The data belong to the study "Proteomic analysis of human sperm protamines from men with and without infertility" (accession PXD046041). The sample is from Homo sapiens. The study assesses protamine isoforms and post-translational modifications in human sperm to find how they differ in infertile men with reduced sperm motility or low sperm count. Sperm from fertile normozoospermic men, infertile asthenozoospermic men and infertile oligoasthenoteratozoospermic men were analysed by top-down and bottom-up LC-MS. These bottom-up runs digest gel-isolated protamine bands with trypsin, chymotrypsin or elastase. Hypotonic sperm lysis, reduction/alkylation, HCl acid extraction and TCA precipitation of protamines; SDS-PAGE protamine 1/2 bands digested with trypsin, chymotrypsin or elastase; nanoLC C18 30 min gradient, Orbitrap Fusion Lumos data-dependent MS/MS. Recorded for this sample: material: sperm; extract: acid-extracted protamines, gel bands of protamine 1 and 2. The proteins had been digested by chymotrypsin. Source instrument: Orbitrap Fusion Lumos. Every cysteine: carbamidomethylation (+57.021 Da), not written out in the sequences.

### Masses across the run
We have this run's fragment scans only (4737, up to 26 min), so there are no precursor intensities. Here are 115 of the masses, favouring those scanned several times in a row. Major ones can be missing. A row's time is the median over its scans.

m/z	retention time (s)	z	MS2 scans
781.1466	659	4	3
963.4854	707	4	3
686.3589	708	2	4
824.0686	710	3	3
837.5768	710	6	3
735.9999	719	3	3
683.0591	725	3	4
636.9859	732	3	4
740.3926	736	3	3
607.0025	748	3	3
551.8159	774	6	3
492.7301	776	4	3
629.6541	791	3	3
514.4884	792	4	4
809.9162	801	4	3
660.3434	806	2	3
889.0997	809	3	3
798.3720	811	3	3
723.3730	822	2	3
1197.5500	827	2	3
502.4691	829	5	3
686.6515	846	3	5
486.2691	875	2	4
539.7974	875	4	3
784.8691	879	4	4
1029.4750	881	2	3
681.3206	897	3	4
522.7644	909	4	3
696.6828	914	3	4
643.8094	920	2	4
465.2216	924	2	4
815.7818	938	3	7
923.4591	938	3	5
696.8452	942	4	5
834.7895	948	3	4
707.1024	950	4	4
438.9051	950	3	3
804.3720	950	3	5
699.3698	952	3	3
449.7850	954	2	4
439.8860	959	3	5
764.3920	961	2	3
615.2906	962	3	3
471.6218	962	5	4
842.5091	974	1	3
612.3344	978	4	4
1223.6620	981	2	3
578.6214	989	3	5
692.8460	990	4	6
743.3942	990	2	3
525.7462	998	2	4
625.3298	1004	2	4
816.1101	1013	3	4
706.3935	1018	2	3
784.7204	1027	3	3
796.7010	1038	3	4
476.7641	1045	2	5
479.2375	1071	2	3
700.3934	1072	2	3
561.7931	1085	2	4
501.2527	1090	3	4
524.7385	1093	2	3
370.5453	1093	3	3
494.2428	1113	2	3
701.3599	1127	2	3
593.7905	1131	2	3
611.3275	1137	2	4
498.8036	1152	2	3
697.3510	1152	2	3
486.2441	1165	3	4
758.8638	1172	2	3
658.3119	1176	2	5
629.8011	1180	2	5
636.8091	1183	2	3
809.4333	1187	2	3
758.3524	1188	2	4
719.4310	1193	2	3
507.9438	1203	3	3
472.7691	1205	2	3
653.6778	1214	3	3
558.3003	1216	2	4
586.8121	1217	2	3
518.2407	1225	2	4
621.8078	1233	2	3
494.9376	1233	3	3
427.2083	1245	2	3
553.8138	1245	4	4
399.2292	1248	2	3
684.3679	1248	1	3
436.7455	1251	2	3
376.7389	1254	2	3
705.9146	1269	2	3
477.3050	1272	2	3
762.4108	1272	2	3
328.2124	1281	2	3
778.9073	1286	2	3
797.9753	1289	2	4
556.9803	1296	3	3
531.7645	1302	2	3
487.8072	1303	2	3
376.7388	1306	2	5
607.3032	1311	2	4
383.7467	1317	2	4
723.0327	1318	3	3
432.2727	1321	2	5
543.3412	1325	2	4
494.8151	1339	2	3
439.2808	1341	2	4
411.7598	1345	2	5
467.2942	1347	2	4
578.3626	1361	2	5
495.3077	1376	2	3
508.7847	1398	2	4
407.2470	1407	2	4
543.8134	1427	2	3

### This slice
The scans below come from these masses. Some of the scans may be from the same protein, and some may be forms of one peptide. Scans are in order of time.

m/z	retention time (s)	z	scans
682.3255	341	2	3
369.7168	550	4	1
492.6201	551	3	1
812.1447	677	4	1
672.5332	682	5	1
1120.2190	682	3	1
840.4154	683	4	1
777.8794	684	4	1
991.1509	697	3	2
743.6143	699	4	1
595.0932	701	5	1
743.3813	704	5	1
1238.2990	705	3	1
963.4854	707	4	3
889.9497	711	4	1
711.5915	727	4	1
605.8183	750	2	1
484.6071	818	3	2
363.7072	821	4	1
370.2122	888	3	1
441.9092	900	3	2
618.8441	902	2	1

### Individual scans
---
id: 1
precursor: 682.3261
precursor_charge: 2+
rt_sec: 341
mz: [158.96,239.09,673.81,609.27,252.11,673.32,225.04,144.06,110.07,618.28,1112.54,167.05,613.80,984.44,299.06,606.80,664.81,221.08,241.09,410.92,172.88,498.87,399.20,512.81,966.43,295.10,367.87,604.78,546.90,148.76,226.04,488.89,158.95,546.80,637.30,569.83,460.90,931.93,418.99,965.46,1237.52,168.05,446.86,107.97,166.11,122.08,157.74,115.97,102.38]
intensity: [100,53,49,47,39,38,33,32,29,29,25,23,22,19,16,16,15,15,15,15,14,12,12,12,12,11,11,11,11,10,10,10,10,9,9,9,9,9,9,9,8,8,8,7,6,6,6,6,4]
Proposed sequence: HNKQEGRDHDK
Certainty: almost certain
Source protein: Semenogelin-1 (SEMG1, P04279)
Explained peaks:
ion	m/z
precursor-NH3 2+	673.81
b10 2+	609.27
b2	252.11
precursor-H2O 2+	673.32
Imm-H	110.07
y9	1112.54
y10 2+	613.80
y8	984.44
y3	399.20
y8-H2O	966.43
y10-H2O 2+	604.78
b5	637.30
b8	965.46

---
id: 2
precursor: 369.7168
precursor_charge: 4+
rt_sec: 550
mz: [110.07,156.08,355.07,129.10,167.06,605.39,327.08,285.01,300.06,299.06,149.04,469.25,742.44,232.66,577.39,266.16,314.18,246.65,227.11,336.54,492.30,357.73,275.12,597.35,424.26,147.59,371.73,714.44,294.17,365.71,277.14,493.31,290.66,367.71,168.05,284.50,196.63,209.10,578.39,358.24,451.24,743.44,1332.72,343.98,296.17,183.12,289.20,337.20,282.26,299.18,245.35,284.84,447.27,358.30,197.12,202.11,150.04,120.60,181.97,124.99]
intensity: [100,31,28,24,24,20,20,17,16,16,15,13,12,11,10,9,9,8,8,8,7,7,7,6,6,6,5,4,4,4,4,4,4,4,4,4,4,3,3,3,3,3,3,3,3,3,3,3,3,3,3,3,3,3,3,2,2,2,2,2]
Proposed sequence: HRVVIHHKGGKAH
Certainty: almost certain
Source protein: Semenogelin-1 (SEMG1, P04279)
Explained peaks:
ion	m/z
Imm-H	110.07
y1	156.08
b5	605.39
y5	469.25
b6	742.44
a5	577.39
int(HK)	266.16
int(GGKA)	314.18
b4 2+	246.65
y2	227.11
b8 3+	336.54
b4	492.30
int(HH)	275.12
y6	597.35
b2 2+	147.59
b6 2+	371.73
a6	714.44
b2	294.17
b2-NH3	277.14
y6-NH3 2+	290.66
y7 2+	367.71
y2-H2O	209.10
y6 2+	299.18
b3 2+	197.12

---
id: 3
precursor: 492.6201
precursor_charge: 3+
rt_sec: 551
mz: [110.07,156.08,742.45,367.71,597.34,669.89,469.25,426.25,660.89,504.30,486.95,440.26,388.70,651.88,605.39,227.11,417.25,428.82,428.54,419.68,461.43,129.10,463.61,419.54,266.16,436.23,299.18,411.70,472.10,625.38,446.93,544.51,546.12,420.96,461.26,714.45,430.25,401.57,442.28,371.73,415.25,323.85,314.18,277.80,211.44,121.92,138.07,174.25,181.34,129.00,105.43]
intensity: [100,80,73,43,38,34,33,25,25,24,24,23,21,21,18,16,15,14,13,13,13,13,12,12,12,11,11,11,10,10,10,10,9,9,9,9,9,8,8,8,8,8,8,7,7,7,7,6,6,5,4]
The same neutral mass as scan 2, in a different charge state and at about the same time. Recurring here: scan 2's b6, b6 2+, y1, y2, y5, y6, y6 2+ and y7 2+.
Proposed sequence: HRVVIHHKGGKAH
Certainty: almost certain
Source protein: Semenogelin-1 (SEMG1, P04279)
Explained peaks:
ion	m/z
Imm-H	110.07
y1	156.08
b6	742.45
y7 2+	367.71
y6	597.34
y12 2+	669.89
y5	469.25
b12 2+	660.89
b8 2+	504.30
precursor-NH3 3+	486.95
b7 2+	440.26
b12-H2O 2+	651.88
b5	605.39
y2	227.11
int(HK)	266.16
y8 2+	436.23
y6 2+	299.18
b11 2+	625.38
y12 3+	446.93
a6	714.45
b6 2+	371.73
int(GGKA)	314.18
y1-H2O	138.07

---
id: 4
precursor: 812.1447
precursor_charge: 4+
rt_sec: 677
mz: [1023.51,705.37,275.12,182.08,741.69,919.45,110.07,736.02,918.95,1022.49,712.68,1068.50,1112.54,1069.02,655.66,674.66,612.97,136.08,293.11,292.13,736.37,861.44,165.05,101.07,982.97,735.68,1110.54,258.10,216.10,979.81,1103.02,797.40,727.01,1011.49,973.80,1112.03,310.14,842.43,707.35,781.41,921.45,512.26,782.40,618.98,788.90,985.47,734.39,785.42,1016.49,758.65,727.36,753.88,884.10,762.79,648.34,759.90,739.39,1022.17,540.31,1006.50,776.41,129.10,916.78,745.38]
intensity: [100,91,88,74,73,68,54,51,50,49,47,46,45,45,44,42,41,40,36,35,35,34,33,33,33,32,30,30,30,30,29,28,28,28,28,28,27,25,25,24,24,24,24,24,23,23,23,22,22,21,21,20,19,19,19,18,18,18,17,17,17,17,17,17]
Proposed sequence: HHKGGKAHRGTQNPSQDQGNSPSGKGISSQY
Certainty: almost certain
Source protein: Semenogelin-1 (SEMG1, P04279)
Explained peaks:
ion	m/z
y10	1023.51
b13 2+	705.37
b2	275.12
y1	182.08
b21 3+	741.69
b17 2+ isotope	919.45
Imm-H	110.07
b17 2+	918.95
b20 3+	712.68
b20 2+	1068.50
b21 2+ isotope	1112.54
b18 3+	655.66
b19 3+	674.66
b17 3+	612.97
Imm-Y	136.08
y2-NH3	293.11
y2-H2O	292.13
b16 2+	861.44
Imm-Q	101.07
b18 2+	982.97
y11	1110.54
int(SQ)	216.10
b21-H2O 2+	1103.02
b15 2+	797.40
b19 2+	1011.49
b21 2+	1112.03
y2	310.14
b27 3+	921.45
y10 2+	512.26
y7	782.40
b15-NH3 2+	788.90
b14 2+	753.88
b12 2+	648.34
b30 3+	1022.17
int(PSGKGI)	540.31
y10-NH3	1006.50
b14-NH3 2+	745.38

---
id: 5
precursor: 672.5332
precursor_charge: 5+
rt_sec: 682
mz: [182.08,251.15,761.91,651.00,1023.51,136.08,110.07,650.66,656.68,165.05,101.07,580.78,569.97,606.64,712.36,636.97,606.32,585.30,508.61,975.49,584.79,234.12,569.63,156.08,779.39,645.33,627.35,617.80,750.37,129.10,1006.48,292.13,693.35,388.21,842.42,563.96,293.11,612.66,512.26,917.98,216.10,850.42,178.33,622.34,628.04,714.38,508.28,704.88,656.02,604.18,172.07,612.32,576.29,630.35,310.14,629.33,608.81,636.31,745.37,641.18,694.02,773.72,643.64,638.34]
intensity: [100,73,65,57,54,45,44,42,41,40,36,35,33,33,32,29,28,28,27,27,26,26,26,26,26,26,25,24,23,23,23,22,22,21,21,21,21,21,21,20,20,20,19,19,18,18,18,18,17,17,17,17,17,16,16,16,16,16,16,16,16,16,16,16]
Compared with scan 4, the neutral mass is about 113.08 Da heavier. The peaks in common include that scan's y1, y2, y10 and y10 2+. Moved by the same mass, divided by the ion's charge: scan 4's b2 to 388.21 (b3 here), b12 2+ to 704.88 (b13 2+ here), b13 2+ to 761.91 (b14 2+ here), b16 2+ to 917.98 (b17 2+ here), b17 2+ to 975.49 (b18 2+ here).
Proposed sequence: IHHKGGKAHRGTQNPSQDQGNSPSGKGISSQY
Certainty: highly likely
Source protein: Semenogelin-1 (SEMG1, P04279)
Explained peaks:
ion	m/z
y1	182.08
b2	251.15
b14 2+	761.91
y10	1023.51
Imm-Y	136.08
Imm-H	110.07
b18 3+	650.66
Imm-Q	101.07
b16 3+ isotope	569.97
b20 3+	712.36
b14 3+ isotope	508.61
b18 2+	975.49
b16 3+	569.63
b22 3+	779.39
b21 3+	750.37
y10-NH3	1006.48
y2-H2O	292.13
b19 3+	693.35
b3	388.21
y2-NH3	293.11
b17 3+ isotope	612.66
y10 2+	512.26
b17 2+	917.98
int(SQ)	216.10
b14 3+	508.28
b13 2+	704.88
int(GN)	172.07
b17 3+	612.32
b6	630.35
y2	310.14

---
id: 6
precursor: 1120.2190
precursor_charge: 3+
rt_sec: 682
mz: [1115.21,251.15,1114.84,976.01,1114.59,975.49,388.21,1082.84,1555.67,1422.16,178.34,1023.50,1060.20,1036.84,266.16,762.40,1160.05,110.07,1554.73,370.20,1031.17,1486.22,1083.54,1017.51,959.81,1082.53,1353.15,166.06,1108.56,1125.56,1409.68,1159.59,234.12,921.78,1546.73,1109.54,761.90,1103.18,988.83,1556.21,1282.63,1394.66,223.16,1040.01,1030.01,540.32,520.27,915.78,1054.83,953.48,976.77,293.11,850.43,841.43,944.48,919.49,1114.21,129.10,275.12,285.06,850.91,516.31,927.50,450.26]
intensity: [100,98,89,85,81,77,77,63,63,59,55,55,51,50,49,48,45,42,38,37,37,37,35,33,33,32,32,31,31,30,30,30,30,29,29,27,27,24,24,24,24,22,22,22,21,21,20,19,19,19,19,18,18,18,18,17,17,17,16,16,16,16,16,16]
The same neutral mass as scan 5, at another charge and at about the same time. Recurring here: that scan's b2, b3, b14 2+, b18 2+ and y10.
Proposed sequence: IHHKGGKAHRGTQNPSQDQGNSPSGKGISSQY
Certainty: about even
Source protein: Semenogelin-1 (SEMG1, P04279), if the peptide is right
Explained peaks:
ion	m/z
b2	251.15
b18 2+	975.49
b3	388.21
y28 2+	1422.16
y10	1023.50
y30 3+	1036.84
b14 2+ isotope	762.40
b22-NH3 2+	1160.05
Imm-H	110.07
y30 2+	1554.73
b3-H2O	370.20
y29 2+	1486.22
b26 2+	1353.15
y14	1409.68
b22-H2O 2+	1159.59
b14 2+	761.90
a2	223.16
y2-NH3	293.11
precursor-H2O 3+	1114.21
b4	516.31

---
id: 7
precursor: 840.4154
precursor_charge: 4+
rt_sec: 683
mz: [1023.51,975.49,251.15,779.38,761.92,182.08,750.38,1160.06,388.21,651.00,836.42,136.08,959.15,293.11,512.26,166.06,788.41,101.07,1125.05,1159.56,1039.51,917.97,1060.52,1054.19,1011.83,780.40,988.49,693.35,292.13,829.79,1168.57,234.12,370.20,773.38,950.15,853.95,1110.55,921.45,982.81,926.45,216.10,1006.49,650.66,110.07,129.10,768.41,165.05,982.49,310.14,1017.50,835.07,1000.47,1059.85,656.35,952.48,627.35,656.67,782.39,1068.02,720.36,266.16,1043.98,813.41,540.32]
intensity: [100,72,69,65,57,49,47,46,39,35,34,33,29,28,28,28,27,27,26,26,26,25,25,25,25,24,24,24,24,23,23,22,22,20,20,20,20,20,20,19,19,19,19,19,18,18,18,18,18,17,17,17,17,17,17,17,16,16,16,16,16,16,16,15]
The same neutral mass as scan 5, in a different charge state and at about the same time. Recurring here: scan 5's b18 3+, b19 3+, b21 3+, b22 3+, y1, y2, y10 and y10 2+.
Proposed sequence: IHHKGGKAHRGTQNPSQDQGNSPSGKGISSQY
Certainty: almost certain
Source protein: Semenogelin-1 (SEMG1, P04279)
Explained peaks:
ion	m/z
y10	1023.51
b18 2+	975.49
b2	251.15
b22 3+	779.38
b14 2+	761.92
y1	182.08
b21 3+	750.38
b22-NH3 2+	1160.06
b3	388.21
b18 3+ isotope	651.00
Imm-Y	136.08
b28 3+	959.15
y2-NH3	293.11
y10 2+	512.26
Imm-Q	101.07
b21 2+	1125.05
b22-H2O 2+	1159.56
b19 2+	1039.51
b17 2+	917.97
b19 3+	693.35
y2-H2O	292.13
b22 2+	1168.57
b3-H2O	370.20
b16 2+	853.95
y11	1110.55
b27 3+	921.45
y9	926.45
int(SQ)	216.10
y10-NH3	1006.49
b18 3+	650.66
Imm-H	110.07
y2	310.14
b31 3+	1059.85
y7	782.39
b20 2+	1068.02
int(HK)	266.16
int(PSGKGI)	540.32

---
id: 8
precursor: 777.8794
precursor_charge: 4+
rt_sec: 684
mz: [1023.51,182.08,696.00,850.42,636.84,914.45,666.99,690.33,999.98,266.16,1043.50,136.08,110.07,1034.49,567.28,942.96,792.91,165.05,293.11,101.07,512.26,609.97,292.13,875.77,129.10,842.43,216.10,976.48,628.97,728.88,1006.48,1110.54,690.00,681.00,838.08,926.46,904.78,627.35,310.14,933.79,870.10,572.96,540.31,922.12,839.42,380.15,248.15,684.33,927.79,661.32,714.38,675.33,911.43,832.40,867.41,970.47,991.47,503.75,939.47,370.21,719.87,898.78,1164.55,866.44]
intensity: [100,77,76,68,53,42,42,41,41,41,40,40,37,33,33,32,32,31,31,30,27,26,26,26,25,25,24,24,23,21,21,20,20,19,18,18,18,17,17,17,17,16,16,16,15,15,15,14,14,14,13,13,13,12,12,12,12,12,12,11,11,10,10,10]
Against scan 4, the neutral mass is about 137.06 Da lighter. Shared peaks include that scan's y1, y2, y10, y10 2+ and y11. Shifted by that mass, divided by the ion's charge: scan 4's b13 2+ to 636.84 (b12 2+ here), b15 2+ to 728.88 (b14 2+ here), b16 2+ to 792.91 (b15 2+ here), b17 2+ to 850.42 (b16 2+ here), b17 3+ to 567.28 (b16 3+ here).
Proposed sequence: HKGGKAHRGTQNPSQDQGNSPSGKGISSQY
Certainty: almost certain
Source protein: Semenogelin-1 (SEMG1, P04279)
Explained peaks:
ion	m/z
y10	1023.51
y1	182.08
b20 3+	696.00
b16 2+	850.42
b12 2+	636.84
b17 2+	914.45
b19 3+	666.99
b19 2+	999.98
b2	266.16
b20 2+	1043.50
Imm-Y	136.08
Imm-H	110.07
b20-H2O 2+	1034.49
b16 3+	567.28
b18 2+	942.96
b15 2+	792.91
y2-NH3	293.11
Imm-Q	101.07
y10 2+	512.26
b17 3+	609.97
y2-H2O	292.13
b26 3+	875.77
int(SQ)	216.10
b29 3+	976.48
b18 3+	628.97
b14 2+	728.88
y10-NH3	1006.48
y11	1110.54
b25 3+	838.08
y9	926.46
b27 3+	904.78
y2	310.14
b28 3+	933.79
int(PSGKGI)	540.31
y8	839.42
y3-NH3	380.15
b2-H2O	248.15
b19-NH3 2+	991.47
y10-NH3 2+	503.75
int(PSGK)	370.21
b14-H2O 2+	719.87

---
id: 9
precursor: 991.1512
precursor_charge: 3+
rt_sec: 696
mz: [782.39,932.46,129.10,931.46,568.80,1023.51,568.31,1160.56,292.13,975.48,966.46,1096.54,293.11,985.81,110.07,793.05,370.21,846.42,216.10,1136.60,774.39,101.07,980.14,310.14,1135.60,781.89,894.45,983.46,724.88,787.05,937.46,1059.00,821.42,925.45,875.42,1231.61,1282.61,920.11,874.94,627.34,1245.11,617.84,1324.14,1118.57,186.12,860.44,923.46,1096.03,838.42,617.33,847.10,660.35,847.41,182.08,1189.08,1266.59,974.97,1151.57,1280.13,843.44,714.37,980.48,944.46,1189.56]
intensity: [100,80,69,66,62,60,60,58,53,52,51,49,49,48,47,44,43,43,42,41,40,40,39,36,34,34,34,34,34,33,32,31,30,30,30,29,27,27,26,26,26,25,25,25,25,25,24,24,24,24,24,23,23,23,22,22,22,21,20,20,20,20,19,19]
Compared with scan 8, this peptide measures about 137.06 Da lighter. Recurring here: that scan's y1, y2 and y10. Shifted by that mass, divided by the ion's charge: scan 8's b12 2+ to 568.31 (b11 2+ here), b14 2+ to 660.35 (b13 2+ here), b16 2+ to 781.89 (b15 2+ here), b19 2+ to 931.46 (b18 2+ here), b20 2+ to 974.97 (b19 2+ here).
Proposed sequence: KGGKAHRGTQNPSQDQGNSPSGKGISSQY
Certainty: highly likely
Source protein: Semenogelin-1 (SEMG1, P04279)
Explained peaks:
ion	m/z
y7	782.39
b18 2+	931.46
b11 2+ isotope	568.80
y10	1023.51
b11 2+	568.31
y2-H2O	292.13
b19-NH3 2+	966.46
y2-NH3	293.11
Imm-H	110.07
int(PSGK)	370.21
b11 isotope	1136.60
Imm-Q	101.07
y2	310.14
b11	1135.60
b15 2+	781.89
y8-H2O	821.42
b11-NH3	1118.57
b2	186.12
b13 2+	660.35
y1	182.08
b19 2+	974.97

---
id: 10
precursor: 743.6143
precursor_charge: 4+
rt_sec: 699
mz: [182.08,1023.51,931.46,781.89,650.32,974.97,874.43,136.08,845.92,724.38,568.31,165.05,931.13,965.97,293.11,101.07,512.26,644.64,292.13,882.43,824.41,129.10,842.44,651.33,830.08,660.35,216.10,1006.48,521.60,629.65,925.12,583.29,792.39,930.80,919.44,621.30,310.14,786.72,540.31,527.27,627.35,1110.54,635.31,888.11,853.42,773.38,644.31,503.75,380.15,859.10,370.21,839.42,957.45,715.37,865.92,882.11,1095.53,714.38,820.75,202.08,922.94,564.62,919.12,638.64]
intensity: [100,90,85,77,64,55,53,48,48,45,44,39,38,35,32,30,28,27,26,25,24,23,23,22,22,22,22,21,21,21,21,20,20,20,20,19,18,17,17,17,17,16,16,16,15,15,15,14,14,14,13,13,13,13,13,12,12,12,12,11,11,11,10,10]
The same neutral mass as scan 9, in a different charge state and at about the same time. Recurring here: that scan's b11 2+, b13 2+, b15 2+, b18 2+, b19 2+, y1, y2 and y10.
Proposed sequence: KGGKAHRGTQNPSQDQGNSPSGKGISSQY
Certainty: almost certain
Source protein: Semenogelin-1 (SEMG1, P04279)
Explained peaks:
ion	m/z
y1	182.08
y10	1023.51
b18 2+	931.46
b15 2+	781.89
b19 3+	650.32
b19 2+	974.97
b17 2+	874.43
Imm-Y	136.08
b16 2+	845.92
b14 2+	724.38
b11 2+	568.31
b28 3+ isotope	931.13
b19-H2O 2+	965.97
y2-NH3	293.11
Imm-Q	101.07
y10 2+	512.26
y2-H2O	292.13
b25 3+	830.08
b13 2+	660.35
int(SQ)	216.10
y10-NH3	1006.48
b15 3+	521.60
b17 3+	583.29
b24 3+	792.39
b28 3+	930.80
b18 3+	621.30
y2	310.14
int(PSGKGI)	540.31
y11	1110.54
b27 3+	888.11
b23 3+	773.38
y10-NH3 2+	503.75
y3-NH3	380.15
b26 3+	859.10
int(PSGK)	370.21
y8	839.42
b14-H2O 2+	715.37
b17-NH3 2+	865.92
b22 2+	1095.53
int(NS)	202.08
b18-NH3 2+	922.94

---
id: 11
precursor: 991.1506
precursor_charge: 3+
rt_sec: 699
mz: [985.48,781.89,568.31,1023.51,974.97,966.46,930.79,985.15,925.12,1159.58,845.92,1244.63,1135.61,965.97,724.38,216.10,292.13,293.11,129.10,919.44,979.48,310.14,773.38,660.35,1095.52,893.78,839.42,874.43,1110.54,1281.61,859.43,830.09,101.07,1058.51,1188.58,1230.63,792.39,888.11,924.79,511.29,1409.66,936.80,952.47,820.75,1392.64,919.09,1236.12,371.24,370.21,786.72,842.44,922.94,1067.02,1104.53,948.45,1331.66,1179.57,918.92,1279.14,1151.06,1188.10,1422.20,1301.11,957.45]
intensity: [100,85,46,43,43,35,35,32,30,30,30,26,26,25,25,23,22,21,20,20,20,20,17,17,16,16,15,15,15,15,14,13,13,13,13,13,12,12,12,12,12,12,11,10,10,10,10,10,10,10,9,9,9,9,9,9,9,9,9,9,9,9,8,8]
The same precursor as scan 9 and at about the same time. Recurring here: scan 9's b11, b11 2+, b13 2+, b15 2+, b19 2+, y2 and y10.
Proposed sequence: KGGKAHRGTQNPSQDQGNSPSGKGISSQY
Certainty: almost certain
Source protein: Semenogelin-1 (SEMG1, P04279)
Explained peaks:
ion	m/z
precursor-NH3 3+	985.48
b15 2+	781.89
b11 2+	568.31
y10	1023.51
b19 2+	974.97
b19-NH3 2+	966.46
precursor-H2O 3+	985.15
b23 2+	1159.58
b16 2+	845.92
b25 2+	1244.63
b11	1135.61
b19-H2O 2+	965.97
b14 2+	724.38
int(SQ)	216.10
y2-H2O	292.13
y2-NH3	293.11
y2	310.14
b15-NH3 2+	773.38
b13 2+	660.35
b22 2+	1095.52
y8	839.42
b17 2+	874.43
y11	1110.54
y13	1281.61
Imm-Q	101.07
b21-NH3 2+	1058.51
b10 2+	511.29
y14	1409.66
y14-NH3	1392.64
b25-NH3 2+	1236.12
b4	371.24
int(PSGK)	370.21
b18-NH3 2+	922.94
b21 2+	1067.02
y28 3+	948.45
b27 2+	1331.66
b24-NH3 2+	1179.57
y18 2+	918.92
b26-H2O 2+	1279.14
b23-NH3 2+	1151.06
b24 2+	1188.10
y25 2+	1301.11

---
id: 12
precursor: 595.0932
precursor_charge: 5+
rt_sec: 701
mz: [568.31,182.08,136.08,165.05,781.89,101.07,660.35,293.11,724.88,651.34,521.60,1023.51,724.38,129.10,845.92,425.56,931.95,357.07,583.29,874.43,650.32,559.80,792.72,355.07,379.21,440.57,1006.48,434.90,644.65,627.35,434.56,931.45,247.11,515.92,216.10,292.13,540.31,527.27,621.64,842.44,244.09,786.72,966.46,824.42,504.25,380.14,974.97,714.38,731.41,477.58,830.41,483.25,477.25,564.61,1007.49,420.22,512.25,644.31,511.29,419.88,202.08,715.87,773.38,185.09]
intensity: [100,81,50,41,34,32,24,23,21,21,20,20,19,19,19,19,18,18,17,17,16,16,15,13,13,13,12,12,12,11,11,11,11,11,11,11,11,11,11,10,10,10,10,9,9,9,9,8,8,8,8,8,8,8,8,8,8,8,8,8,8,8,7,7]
The same neutral mass as scan 11, at another charge and at about the same time. Recurring here: that scan's b11 2+, b13 2+, b14 2+, b15 2+, b16 2+, b17 2+, b19 2+ and y10.
Proposed sequence: KGGKAHRGTQNPSQDQGNSPSGKGISSQY
Certainty: highly likely
Source protein: Semenogelin-1 (SEMG1, P04279)
Explained peaks:
ion	m/z
b11 2+	568.31
y1	182.08
Imm-Y	136.08
b15 2+	781.89
Imm-Q	101.07
b13 2+	660.35
y2-NH3	293.11
b14 2+ isotope	724.88
b13-H2O 2+	651.34
b15 3+	521.60
y10	1023.51
b14 2+	724.38
b16 2+	845.92
b18 2+ isotope	931.95
b17 3+	583.29
b17 2+	874.43
b19 3+	650.32
b11-NH3 2+	559.80
b11 3+	379.21
b13 3+	440.57
y10-NH3	1006.48
b18 2+	931.45
int(SQ)	216.10
y2-H2O	292.13
int(PSGKGI)	540.31
int(QD)	244.09
b19-NH3 2+	966.46
y3-NH3	380.14
b19 2+	974.97
b14 3+	483.25
b10 2+	511.29
int(NS)	202.08
b14-NH3 2+	715.87
b23 3+	773.38
int(PS)	185.09

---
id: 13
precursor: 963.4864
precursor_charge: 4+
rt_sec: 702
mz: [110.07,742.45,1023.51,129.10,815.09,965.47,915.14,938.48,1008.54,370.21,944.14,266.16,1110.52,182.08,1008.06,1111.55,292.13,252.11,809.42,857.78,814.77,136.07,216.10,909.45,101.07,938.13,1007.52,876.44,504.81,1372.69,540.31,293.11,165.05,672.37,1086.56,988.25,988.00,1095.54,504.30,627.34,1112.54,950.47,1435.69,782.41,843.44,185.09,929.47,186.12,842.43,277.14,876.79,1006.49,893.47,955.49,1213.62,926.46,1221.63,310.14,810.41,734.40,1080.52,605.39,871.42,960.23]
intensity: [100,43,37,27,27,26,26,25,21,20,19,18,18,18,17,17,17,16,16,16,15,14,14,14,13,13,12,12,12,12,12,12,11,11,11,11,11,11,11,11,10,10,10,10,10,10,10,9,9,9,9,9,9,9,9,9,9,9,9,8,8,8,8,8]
Compared with scan 7, the neutral mass is about 492.28 Da heavier. Recurring here: scan 7's y1, y2, y7, y9, y10 and y11. Shifted by that mass, divided by the ion's charge: scan 7's b14 2+ to 1008.06 (b18 2+ here), b18 2+ to 1221.63 (b22 2+ here), b18 3+ to 814.77 (b22 3+ here).
Proposed sequence: HRVVIHHKGGKAHRGTQN[Deamidated]PSQDQGNSPSGKGISSQY
Certainty: about even
Also possible: HRVVIHHKGGKAHRGTQ[Deamidated]NPSQDQGNSPSGKGISSQY - less likely
Positional isomers that this scan does not fully resolve.
Source protein: Semenogelin-1 (SEMG1, P04279), if the peptide is right
Explained peaks under the best match:
ion	m/z
Imm-H	110.07
b6	742.45
y10	1023.51
int(PSGK)	370.21
y11	1110.52
y1	182.08
b18 2+	1008.06
y2-H2O	292.13
b22 3+	814.77
Imm-Y	136.07
Imm-Q	101.07
b24 3+	876.44
b8 2+ isotope	504.81
int(PSGKGI)	540.31
y2-NH3	293.11
b18 3+	672.37
b8 2+	504.30
y7	782.41
b2-NH3	277.14
y10-NH3	1006.49
y9	926.46
b22 2+	1221.63
y2	310.14
b5	605.39

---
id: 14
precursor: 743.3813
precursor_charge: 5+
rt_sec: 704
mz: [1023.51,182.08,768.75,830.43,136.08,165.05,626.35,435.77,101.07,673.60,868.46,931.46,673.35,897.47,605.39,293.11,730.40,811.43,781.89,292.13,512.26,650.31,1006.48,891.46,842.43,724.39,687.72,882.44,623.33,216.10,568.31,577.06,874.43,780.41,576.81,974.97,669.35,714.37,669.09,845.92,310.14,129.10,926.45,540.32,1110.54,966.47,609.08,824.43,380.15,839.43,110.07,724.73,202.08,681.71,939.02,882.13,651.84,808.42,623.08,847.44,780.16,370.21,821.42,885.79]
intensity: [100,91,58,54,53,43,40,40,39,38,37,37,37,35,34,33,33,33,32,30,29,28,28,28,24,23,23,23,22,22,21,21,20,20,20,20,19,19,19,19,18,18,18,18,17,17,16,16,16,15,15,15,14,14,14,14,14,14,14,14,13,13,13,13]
Relative to scan 7, the neutral mass is about 354.24 Da heavier. The peaks in common include that scan's y1, y2, y9, y10, y10 2+ and y11. Shifted by that mass, divided by the ion's charge: that scan's b2 to 605.39 (b5 here), b14 2+ to 939.02 (b17 2+ here), b18 3+ to 768.75 (b21 3+ here), b19 3+ to 811.43 (b22 3+ here), b21 3+ to 868.46 (b24 3+ here).
Proposed sequence: RVVIHHKGGKAHRGTQNPSQDQGNSPSGKGISSQY
Certainty: highly likely
Source protein: Semenogelin-1 (SEMG1, P04279)
Explained peaks:
ion	m/z
y10	1023.51
y1	182.08
b21 3+	768.75
b23 3+	830.43
Imm-Y	136.08
b17 3+	626.35
b7 2+	435.77
Imm-Q	101.07
b24 3+	868.46
b25 3+	897.47
b5	605.39
y2-NH3	293.11
b20 3+	730.40
b22 3+	811.43
y2-H2O	292.13
y10 2+	512.26
y10-NH3	1006.48
b19 3+	687.72
int(SQ)	216.10
y2	310.14
y9	926.45
int(PSGKGI)	540.32
y11	1110.54
y3-NH3	380.15
y8	839.43
Imm-H	110.07
int(NS)	202.08
b17 2+	939.02
int(PSGK)	370.21
y8-H2O	821.42

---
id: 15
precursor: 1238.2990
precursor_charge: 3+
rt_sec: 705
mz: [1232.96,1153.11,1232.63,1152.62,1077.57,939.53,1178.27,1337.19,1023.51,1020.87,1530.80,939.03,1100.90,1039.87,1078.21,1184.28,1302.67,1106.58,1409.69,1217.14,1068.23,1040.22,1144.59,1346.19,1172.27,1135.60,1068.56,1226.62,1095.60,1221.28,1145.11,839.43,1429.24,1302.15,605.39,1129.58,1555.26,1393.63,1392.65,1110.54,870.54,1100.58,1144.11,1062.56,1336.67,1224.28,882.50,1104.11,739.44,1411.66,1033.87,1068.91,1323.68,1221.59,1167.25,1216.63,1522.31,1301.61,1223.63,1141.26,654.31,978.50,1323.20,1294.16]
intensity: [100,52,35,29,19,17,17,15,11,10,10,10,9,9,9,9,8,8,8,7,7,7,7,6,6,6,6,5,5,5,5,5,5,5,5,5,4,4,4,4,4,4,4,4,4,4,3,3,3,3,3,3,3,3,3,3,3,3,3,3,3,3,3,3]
The same neutral mass as scan 14, in a different charge state and at about the same time. Shared peaks include scan 14's b5, b17 2+, y8, y10 and y11.
Proposed sequence: RVVIHHKGGKAHRGTQNPSQDQGNSPSGKGISSQY
Certainty: highly likely
Source protein: Semenogelin-1 (SEMG1, P04279)
Explained peaks:
ion	m/z
precursor-NH3 3+ isotope	1232.96
b21 2+ isotope	1153.11
precursor-NH3 3+	1232.63
b21 2+	1152.62
b17 2+ isotope	939.53
b25-NH3 2+	1337.19
y10	1023.51
b17 2+	939.03
y14	1409.69
b22 2+ isotope	1217.14
y8	839.43
b27-NH3 2+	1429.24
b5	605.39
y14-NH3	1392.65
y11	1110.54
b7	870.54
b21-NH3 2+	1144.11
b25-H2O 2+	1336.67
b22 2+	1216.63
y6	654.31

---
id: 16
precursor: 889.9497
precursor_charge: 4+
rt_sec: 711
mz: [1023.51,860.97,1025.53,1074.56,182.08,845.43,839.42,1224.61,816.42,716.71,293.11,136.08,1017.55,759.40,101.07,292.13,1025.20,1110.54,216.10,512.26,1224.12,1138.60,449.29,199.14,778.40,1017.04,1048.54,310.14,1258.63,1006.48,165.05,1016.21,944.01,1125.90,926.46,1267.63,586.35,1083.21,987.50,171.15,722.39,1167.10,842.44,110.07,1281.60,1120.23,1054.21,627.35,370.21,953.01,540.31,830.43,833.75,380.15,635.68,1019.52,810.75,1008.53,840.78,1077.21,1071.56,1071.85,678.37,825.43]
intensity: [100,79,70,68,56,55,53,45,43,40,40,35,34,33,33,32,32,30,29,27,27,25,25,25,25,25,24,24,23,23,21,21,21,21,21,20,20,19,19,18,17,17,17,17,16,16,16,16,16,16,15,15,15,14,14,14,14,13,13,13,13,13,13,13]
Compared with scan 14, this peptide measures about 156.10 Da lighter. Shared peaks include that scan's y1, y2, y8, y9, y10, y10 2+ and y11. Shifted by that mass, divided by the ion's charge: that scan's b5 to 449.29 (b4 here), b17 2+ to 860.97 (b16 2+ here), b19 3+ to 635.68 (b18 3+ here), b20 3+ to 678.37 (b19 3+ here), b21 3+ to 716.71 (b20 3+ here).
Proposed sequence: VVIHHKGGKAHRGTQNPSQDQGNSPSGKGISSQY
Certainty: almost certain
Source protein: Semenogelin-1 (SEMG1, P04279)
Explained peaks:
ion	m/z
y10	1023.51
b16 2+	860.97
b20 2+	1074.56
y1	182.08
b24 3+	845.43
y8	839.42
b23 3+	816.42
b20 3+	716.71
y2-NH3	293.11
Imm-Y	136.08
b19 2+ isotope	1017.55
b21 3+	759.40
Imm-Q	101.07
y2-H2O	292.13
b30 3+	1025.20
y11	1110.54
int(SQ)	216.10
y10 2+	512.26
b23 2+	1224.12
b21 2+	1138.60
b4	449.29
b2	199.14
b22 3+	778.40
b19 2+	1017.04
y2	310.14
b24-H2O 2+	1258.63
y10-NH3	1006.48
b18-H2O 2+	944.01
b33 3+	1125.90
y9	926.46
b24 2+	1267.63
b5	586.35
b32 3+	1083.21
b29 3+	987.50
a2	171.15
b22 2+	1167.10
Imm-H	110.07
y13	1281.60
b31 3+	1054.21
int(PSGK)	370.21
b18 2+	953.01
int(PSGKGI)	540.31
y3-NH3	380.15
b18 3+	635.68
b19-NH3 2+	1008.53
b19 3+	678.37

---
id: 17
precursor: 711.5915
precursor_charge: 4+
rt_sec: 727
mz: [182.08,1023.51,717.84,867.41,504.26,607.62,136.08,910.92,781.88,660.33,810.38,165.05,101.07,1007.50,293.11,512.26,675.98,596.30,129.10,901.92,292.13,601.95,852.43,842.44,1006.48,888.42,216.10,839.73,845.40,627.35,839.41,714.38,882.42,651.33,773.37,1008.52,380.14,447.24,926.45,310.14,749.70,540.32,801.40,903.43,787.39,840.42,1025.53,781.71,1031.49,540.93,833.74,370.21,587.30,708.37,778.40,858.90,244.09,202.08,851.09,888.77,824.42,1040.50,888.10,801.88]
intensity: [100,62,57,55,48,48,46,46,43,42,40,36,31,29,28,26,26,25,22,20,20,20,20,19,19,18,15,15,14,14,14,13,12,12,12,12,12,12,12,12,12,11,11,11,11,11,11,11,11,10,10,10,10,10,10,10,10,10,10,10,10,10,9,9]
Compared with scan 10, the neutral mass is about 128.09 Da lighter. Recurring here: that scan's y1, y2, y10 and y10 2+. Moved by the same mass, divided by the ion's charge: scan 10's b11 2+ to 504.26 (b10 2+ here), b13 2+ to 596.30 (b12 2+ here), b14 2+ to 660.33 (b13 2+ here), b15 2+ to 717.84 (b14 2+ here), b16 2+ to 781.88 (b15 2+ here).
Proposed sequence: GGKAHRGTQNPSQDQGNSPSGKGISSQY
Certainty: almost certain
Source protein: Semenogelin-1 (SEMG1, P04279)
Explained peaks:
ion	m/z
y1	182.08
y10	1023.51
b14 2+	717.84
b17 2+	867.41
b10 2+	504.26
b18 3+	607.62
Imm-Y	136.08
b18 2+	910.92
b15 2+	781.88
b13 2+	660.33
b16 2+	810.38
Imm-Q	101.07
b10	1007.50
y2-NH3	293.11
y10 2+	512.26
b12 2+	596.30
b18-H2O 2+	901.92
y2-H2O	292.13
y10-NH3	1006.48
int(SQ)	216.10
b26 3+	845.40
b13-H2O 2+	651.33
b15-NH3 2+	773.37
y3-NH3	380.14
b9 2+	447.24
y9	926.45
y2	310.14
b23 3+	749.70
int(PSGKGI)	540.32
b24 3+	787.39
b21 2+	1031.49
int(PSGK)	370.21
b12-H2O 2+	587.30
b17-NH3 2+	858.90
int(QD)	244.09
int(NS)	202.08
b27 3+	888.10
b16-NH3 2+	801.88

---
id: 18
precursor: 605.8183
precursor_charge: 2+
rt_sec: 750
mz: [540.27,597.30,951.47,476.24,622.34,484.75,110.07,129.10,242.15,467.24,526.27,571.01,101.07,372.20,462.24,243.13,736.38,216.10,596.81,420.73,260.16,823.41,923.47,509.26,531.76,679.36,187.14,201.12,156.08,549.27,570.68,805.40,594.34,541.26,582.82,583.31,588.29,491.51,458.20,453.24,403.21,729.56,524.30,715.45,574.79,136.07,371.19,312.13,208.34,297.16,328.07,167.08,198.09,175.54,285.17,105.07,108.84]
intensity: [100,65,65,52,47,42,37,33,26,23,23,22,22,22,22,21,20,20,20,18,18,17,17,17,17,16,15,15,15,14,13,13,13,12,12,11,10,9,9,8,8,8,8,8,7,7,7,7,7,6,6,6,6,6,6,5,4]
Proposed sequence: SQRHLGGSQQL
Certainty: almost certain
Source protein: Semenogelin-1 (SEMG1, P04279)
Explained peaks:
ion	m/z
b10 2+	540.27
precursor-NH3 2+	597.30
b9	951.47
b9 2+	476.24
b5	622.34
Imm-H	110.07
y2-H2O	242.15
b9-H2O 2+	467.24
Imm-Q	101.07
b3	372.20
y2-NH3	243.13
b7	736.38
b2	216.10
precursor-H2O 2+	596.81
y2	260.16
b8	823.41
a9	923.47
b4	509.26
b10-NH3 2+	531.76
b6	679.36
b8-H2O	805.40
a5	594.34
b8-H2O 2+	403.21
y3-NH3	371.19
b2-H2O	198.09

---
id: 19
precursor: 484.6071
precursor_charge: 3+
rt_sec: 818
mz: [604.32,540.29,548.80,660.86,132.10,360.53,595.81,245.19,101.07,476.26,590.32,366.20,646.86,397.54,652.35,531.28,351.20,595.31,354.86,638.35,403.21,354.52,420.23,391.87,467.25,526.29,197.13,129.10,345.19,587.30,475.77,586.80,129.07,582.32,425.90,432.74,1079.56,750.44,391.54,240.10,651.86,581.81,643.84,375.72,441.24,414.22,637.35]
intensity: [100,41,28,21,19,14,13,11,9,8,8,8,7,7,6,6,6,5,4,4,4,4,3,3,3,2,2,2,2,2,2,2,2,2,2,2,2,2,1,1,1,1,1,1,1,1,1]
Proposed sequence: KSQRHLGGSQQLL
Certainty: almost certain
Source protein: Semenogelin-1 (SEMG1, P04279)
Explained peaks:
ion	m/z
b11 2+	604.32
b10 2+	540.29
b12 2+	660.86
y1	132.10
b11-NH3 2+	595.81
y2	245.19
Imm-Q	101.07
b9 2+	476.26
b12-NH3 2+	652.35
b10-H2O 2+	531.28
b11-H2O 2+	595.31
b9-H2O 2+	467.25
b8 2+	432.74
b10	1079.56
b6	750.44
b12-H2O 2+	651.86
b6 2+	375.72
b5	637.35

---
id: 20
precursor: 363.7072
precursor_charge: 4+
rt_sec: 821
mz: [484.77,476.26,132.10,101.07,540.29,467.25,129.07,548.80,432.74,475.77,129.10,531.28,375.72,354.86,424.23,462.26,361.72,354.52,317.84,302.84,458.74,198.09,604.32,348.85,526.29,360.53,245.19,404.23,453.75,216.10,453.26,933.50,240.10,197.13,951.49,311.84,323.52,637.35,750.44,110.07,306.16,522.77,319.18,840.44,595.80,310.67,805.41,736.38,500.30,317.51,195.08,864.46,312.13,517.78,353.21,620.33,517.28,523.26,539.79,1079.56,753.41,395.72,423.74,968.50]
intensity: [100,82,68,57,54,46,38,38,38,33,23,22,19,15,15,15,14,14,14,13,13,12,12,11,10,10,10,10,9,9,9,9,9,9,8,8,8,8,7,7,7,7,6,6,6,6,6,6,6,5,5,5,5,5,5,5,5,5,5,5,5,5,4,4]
Same neutral mass as scan 19, at another charge and at about the same time. Shared peaks include scan 19's b6, b6 2+, b8 2+, b9 2+, b10 2+, b11 2+, y1 and y2.
Proposed sequence: KSQRHLGGSQQLL
Certainty: almost certain
Source protein: Semenogelin-1 (SEMG1, P04279)
Explained peaks:
ion	m/z
b9 2+	476.26
y1	132.10
Imm-Q	101.07
b10 2+	540.29
b9-H2O 2+	467.25
b8 2+	432.74
b10-H2O 2+	531.28
b6 2+	375.72
b8-NH3 2+	424.23
b9 3+	317.84
int(SQ-H2O)	198.09
b11 2+	604.32
b10 3+	360.53
y2	245.19
b7 2+	404.23
int(SQ)	216.10
b9-H2O	933.50
b5	637.35
b6	750.44
Imm-H	110.07
b5 2+	319.18
b11-NH3 2+	595.80
b5-NH3 2+	310.67
b4	500.30
b5-NH3	620.33
b7-NH3 2+	395.72
b8-H2O 2+	423.74

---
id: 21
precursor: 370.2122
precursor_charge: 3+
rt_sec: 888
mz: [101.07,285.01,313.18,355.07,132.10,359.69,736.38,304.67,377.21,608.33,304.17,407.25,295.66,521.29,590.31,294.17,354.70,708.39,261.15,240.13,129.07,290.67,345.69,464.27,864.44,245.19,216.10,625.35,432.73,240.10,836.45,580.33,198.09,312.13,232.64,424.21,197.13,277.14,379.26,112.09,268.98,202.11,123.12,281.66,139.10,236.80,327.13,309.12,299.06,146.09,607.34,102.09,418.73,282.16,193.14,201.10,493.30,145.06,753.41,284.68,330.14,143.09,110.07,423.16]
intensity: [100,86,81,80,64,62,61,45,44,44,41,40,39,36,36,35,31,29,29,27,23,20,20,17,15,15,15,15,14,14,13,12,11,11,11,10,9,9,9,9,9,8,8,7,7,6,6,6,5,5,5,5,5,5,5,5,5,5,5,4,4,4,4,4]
Relative to scan 19, this peptide measures about 343.18 Da lighter. Shared peaks include that scan's y1 and y2. Moved by the same mass, divided by the ion's charge: that scan's b5 to 294.17 (b2 here), b6 to 407.25 (b3 here), b8 2+ to 261.15 (b5 2+ here), b9 2+ to 304.67 (b6 2+ here), b10 to 736.38 (b7 here).
Proposed sequence: RHLGGSQQLL
Certainty: almost certain
Source protein: Semenogelin-1 (SEMG1, P04279)
Explained peaks:
ion	m/z
Imm-Q	101.07
y1	132.10
b7-H2O 2+	359.69
b7	736.38
b6 2+	304.67
b6	608.33
b3	407.25
b6-H2O 2+	295.66
b5	521.29
b6-H2O	590.31
b2	294.17
a7	708.39
b5 2+	261.15
b4	464.27
b8	864.44
y2	245.19
int(SQ)	216.10
b8 2+	432.73
a8	836.45
a6	580.33
int(SQ-H2O)	198.09
b4 2+	232.64
b8-NH3 2+	424.21
b2-NH3	277.14
a3	379.26
Imm-R-NH3	112.09
a5	493.30
int(GS)	145.06
int(GGSQ)	330.14
Imm-H	110.07

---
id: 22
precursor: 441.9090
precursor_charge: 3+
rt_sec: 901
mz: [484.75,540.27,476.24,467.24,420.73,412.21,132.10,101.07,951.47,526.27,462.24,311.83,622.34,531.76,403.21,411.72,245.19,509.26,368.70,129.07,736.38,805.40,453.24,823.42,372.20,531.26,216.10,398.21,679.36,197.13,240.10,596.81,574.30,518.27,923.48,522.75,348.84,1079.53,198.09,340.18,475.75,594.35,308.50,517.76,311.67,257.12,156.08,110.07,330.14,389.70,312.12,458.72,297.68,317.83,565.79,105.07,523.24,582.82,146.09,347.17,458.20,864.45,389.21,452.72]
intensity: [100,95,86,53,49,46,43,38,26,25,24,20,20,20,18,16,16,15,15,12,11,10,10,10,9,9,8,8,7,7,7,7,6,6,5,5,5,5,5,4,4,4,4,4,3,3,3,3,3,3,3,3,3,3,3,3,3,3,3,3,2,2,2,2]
Compared with scan 18, this peptide measures about 113.08 Da heavier. Recurring here: that scan's b4, b5, b6, b7, b8, b9, b9 2+ and b10 2+.
Proposed sequence: SQRHLGGSQQLL
Certainty: almost certain
Source protein: Semenogelin-1 (SEMG1, P04279)
Explained peaks:
ion	m/z
b10 2+	540.27
b9 2+	476.24
b9-H2O 2+	467.24
b8 2+	412.21
y1	132.10
Imm-Q	101.07
b9	951.47
b5	622.34
b10-NH3 2+	531.76
b8-H2O 2+	403.21
y2	245.19
b4	509.26
b7 2+	368.70
b7	736.38
b8-H2O	805.40
b8	823.42
b3	372.20
b10-H2O 2+	531.26
b2	216.10
b6	679.36
b11 2+	596.81
a9	923.48
b10	1079.53
b2-H2O	198.09
b6 2+	340.18
a5	594.35
b5 2+	311.67
int(QQ)	257.12
Imm-H	110.07
int(GGSQ)	330.14

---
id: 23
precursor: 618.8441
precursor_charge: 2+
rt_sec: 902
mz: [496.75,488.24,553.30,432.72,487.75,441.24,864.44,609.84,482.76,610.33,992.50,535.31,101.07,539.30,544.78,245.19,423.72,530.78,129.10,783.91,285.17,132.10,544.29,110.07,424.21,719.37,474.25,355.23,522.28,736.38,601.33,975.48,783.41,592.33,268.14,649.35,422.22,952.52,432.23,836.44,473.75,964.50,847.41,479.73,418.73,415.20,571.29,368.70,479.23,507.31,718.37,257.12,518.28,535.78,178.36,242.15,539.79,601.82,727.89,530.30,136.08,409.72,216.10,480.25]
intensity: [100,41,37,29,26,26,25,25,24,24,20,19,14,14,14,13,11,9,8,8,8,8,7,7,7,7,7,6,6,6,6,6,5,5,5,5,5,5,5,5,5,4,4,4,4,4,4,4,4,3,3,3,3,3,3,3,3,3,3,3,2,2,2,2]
Against scan 22, this peptide measures about 87.03 Da lighter. Shared peaks include scan 22's y1 and y2. Moved by the same mass: that scan's b3 to 285.17 (b2 here), b4 to 422.22 (b3 here), b5 to 535.31 (b4 here), b6 to 592.33 (b5 here), b7 to 649.35 (b6 here).
Proposed sequence: QRHLGGSQQLL
Certainty: almost certain
Source protein: Semenogelin-1 (SEMG1, P04279)
Explained peaks:
ion	m/z
b9 2+	496.75
b9-NH3 2+	488.24
b10 2+	553.30
b8 2+	432.72
b9-H2O 2+	487.75
b8	864.44
precursor-H2O 2+	609.84
precursor-NH3 2+	610.33
b9	992.50
b4	535.31
a1	101.07
b10-NH3 2+	544.78
y2	245.19
b8-H2O 2+	423.72
b2	285.17
y1	132.10
b10-H2O 2+	544.29
Imm-H	110.07
b8-NH3 2+	424.21
y3-H2O	355.23
b7	736.38
b9-NH3	975.48
b5	592.33
b2-NH3	268.14
b6	649.35
b3	422.22
y9	952.52
a9	964.50
b8-NH3	847.41
b7 2+	368.70
a4	507.31
b7-H2O	718.37
int(QQ)	257.12
b4-NH3	518.28
int(QL)	242.15
int(SQ)	216.10

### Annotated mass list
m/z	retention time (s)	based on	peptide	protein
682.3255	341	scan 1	HNKQEGRDHDK	SEMG1
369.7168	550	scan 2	HRVVIHHKGGKAH	SEMG1
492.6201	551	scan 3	HRVVIHHKGGKAH	SEMG1
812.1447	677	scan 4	HHKGGKAHRGTQNPSQDQGNSPSGKGISSQY	SEMG1
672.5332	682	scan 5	IHHKGGKAHRGTQNPSQDQGNSPSGKGISSQY	SEMG1
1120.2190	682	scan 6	IHHKGGKAHRGTQNPSQDQGNSPSGKGISSQY (uncertain)	SEMG1, if the peptide is right
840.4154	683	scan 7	IHHKGGKAHRGTQNPSQDQGNSPSGKGISSQY	SEMG1
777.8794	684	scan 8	HKGGKAHRGTQNPSQDQGNSPSGKGISSQY	SEMG1
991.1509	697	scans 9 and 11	KGGKAHRGTQNPSQDQGNSPSGKGISSQY	SEMG1
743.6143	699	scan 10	KGGKAHRGTQNPSQDQGNSPSGKGISSQY	SEMG1
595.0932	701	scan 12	KGGKAHRGTQNPSQDQGNSPSGKGISSQY	SEMG1
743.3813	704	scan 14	RVVIHHKGGKAHRGTQNPSQDQGNSPSGKGISSQY	SEMG1
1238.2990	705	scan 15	RVVIHHKGGKAHRGTQNPSQDQGNSPSGKGISSQY	SEMG1
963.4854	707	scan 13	HRVVIHHKGGKAHRGTQN[Deamidated]PSQDQGNSPSGKGISSQY (uncertain)	SEMG1, if the peptide is right
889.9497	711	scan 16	VVIHHKGGKAHRGTQNPSQDQGNSPSGKGISSQY	SEMG1
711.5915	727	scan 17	GGKAHRGTQNPSQDQGNSPSGKGISSQY	SEMG1
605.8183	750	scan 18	SQRHLGGSQQL	SEMG1
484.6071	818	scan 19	KSQRHLGGSQQLL	SEMG1
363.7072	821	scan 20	KSQRHLGGSQQLL	SEMG1
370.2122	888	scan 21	RHLGGSQQLL	SEMG1
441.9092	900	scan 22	SQRHLGGSQQLL	SEMG1
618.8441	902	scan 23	QRHLGGSQQLL	SEMG1

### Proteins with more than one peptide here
- Scans 1, 2, 3, 4, 5, 7, 8, 9, 10, 11, 12, 14, 15, 16, 17, 18, 19, 20, 21, 22 and 23: 14 peptides of Semenogelin-1 (SEMG1, P04279). These scans cover residues 95-118 and 124-159 of its 462 residues. Scans 6 and 13 may belong here too.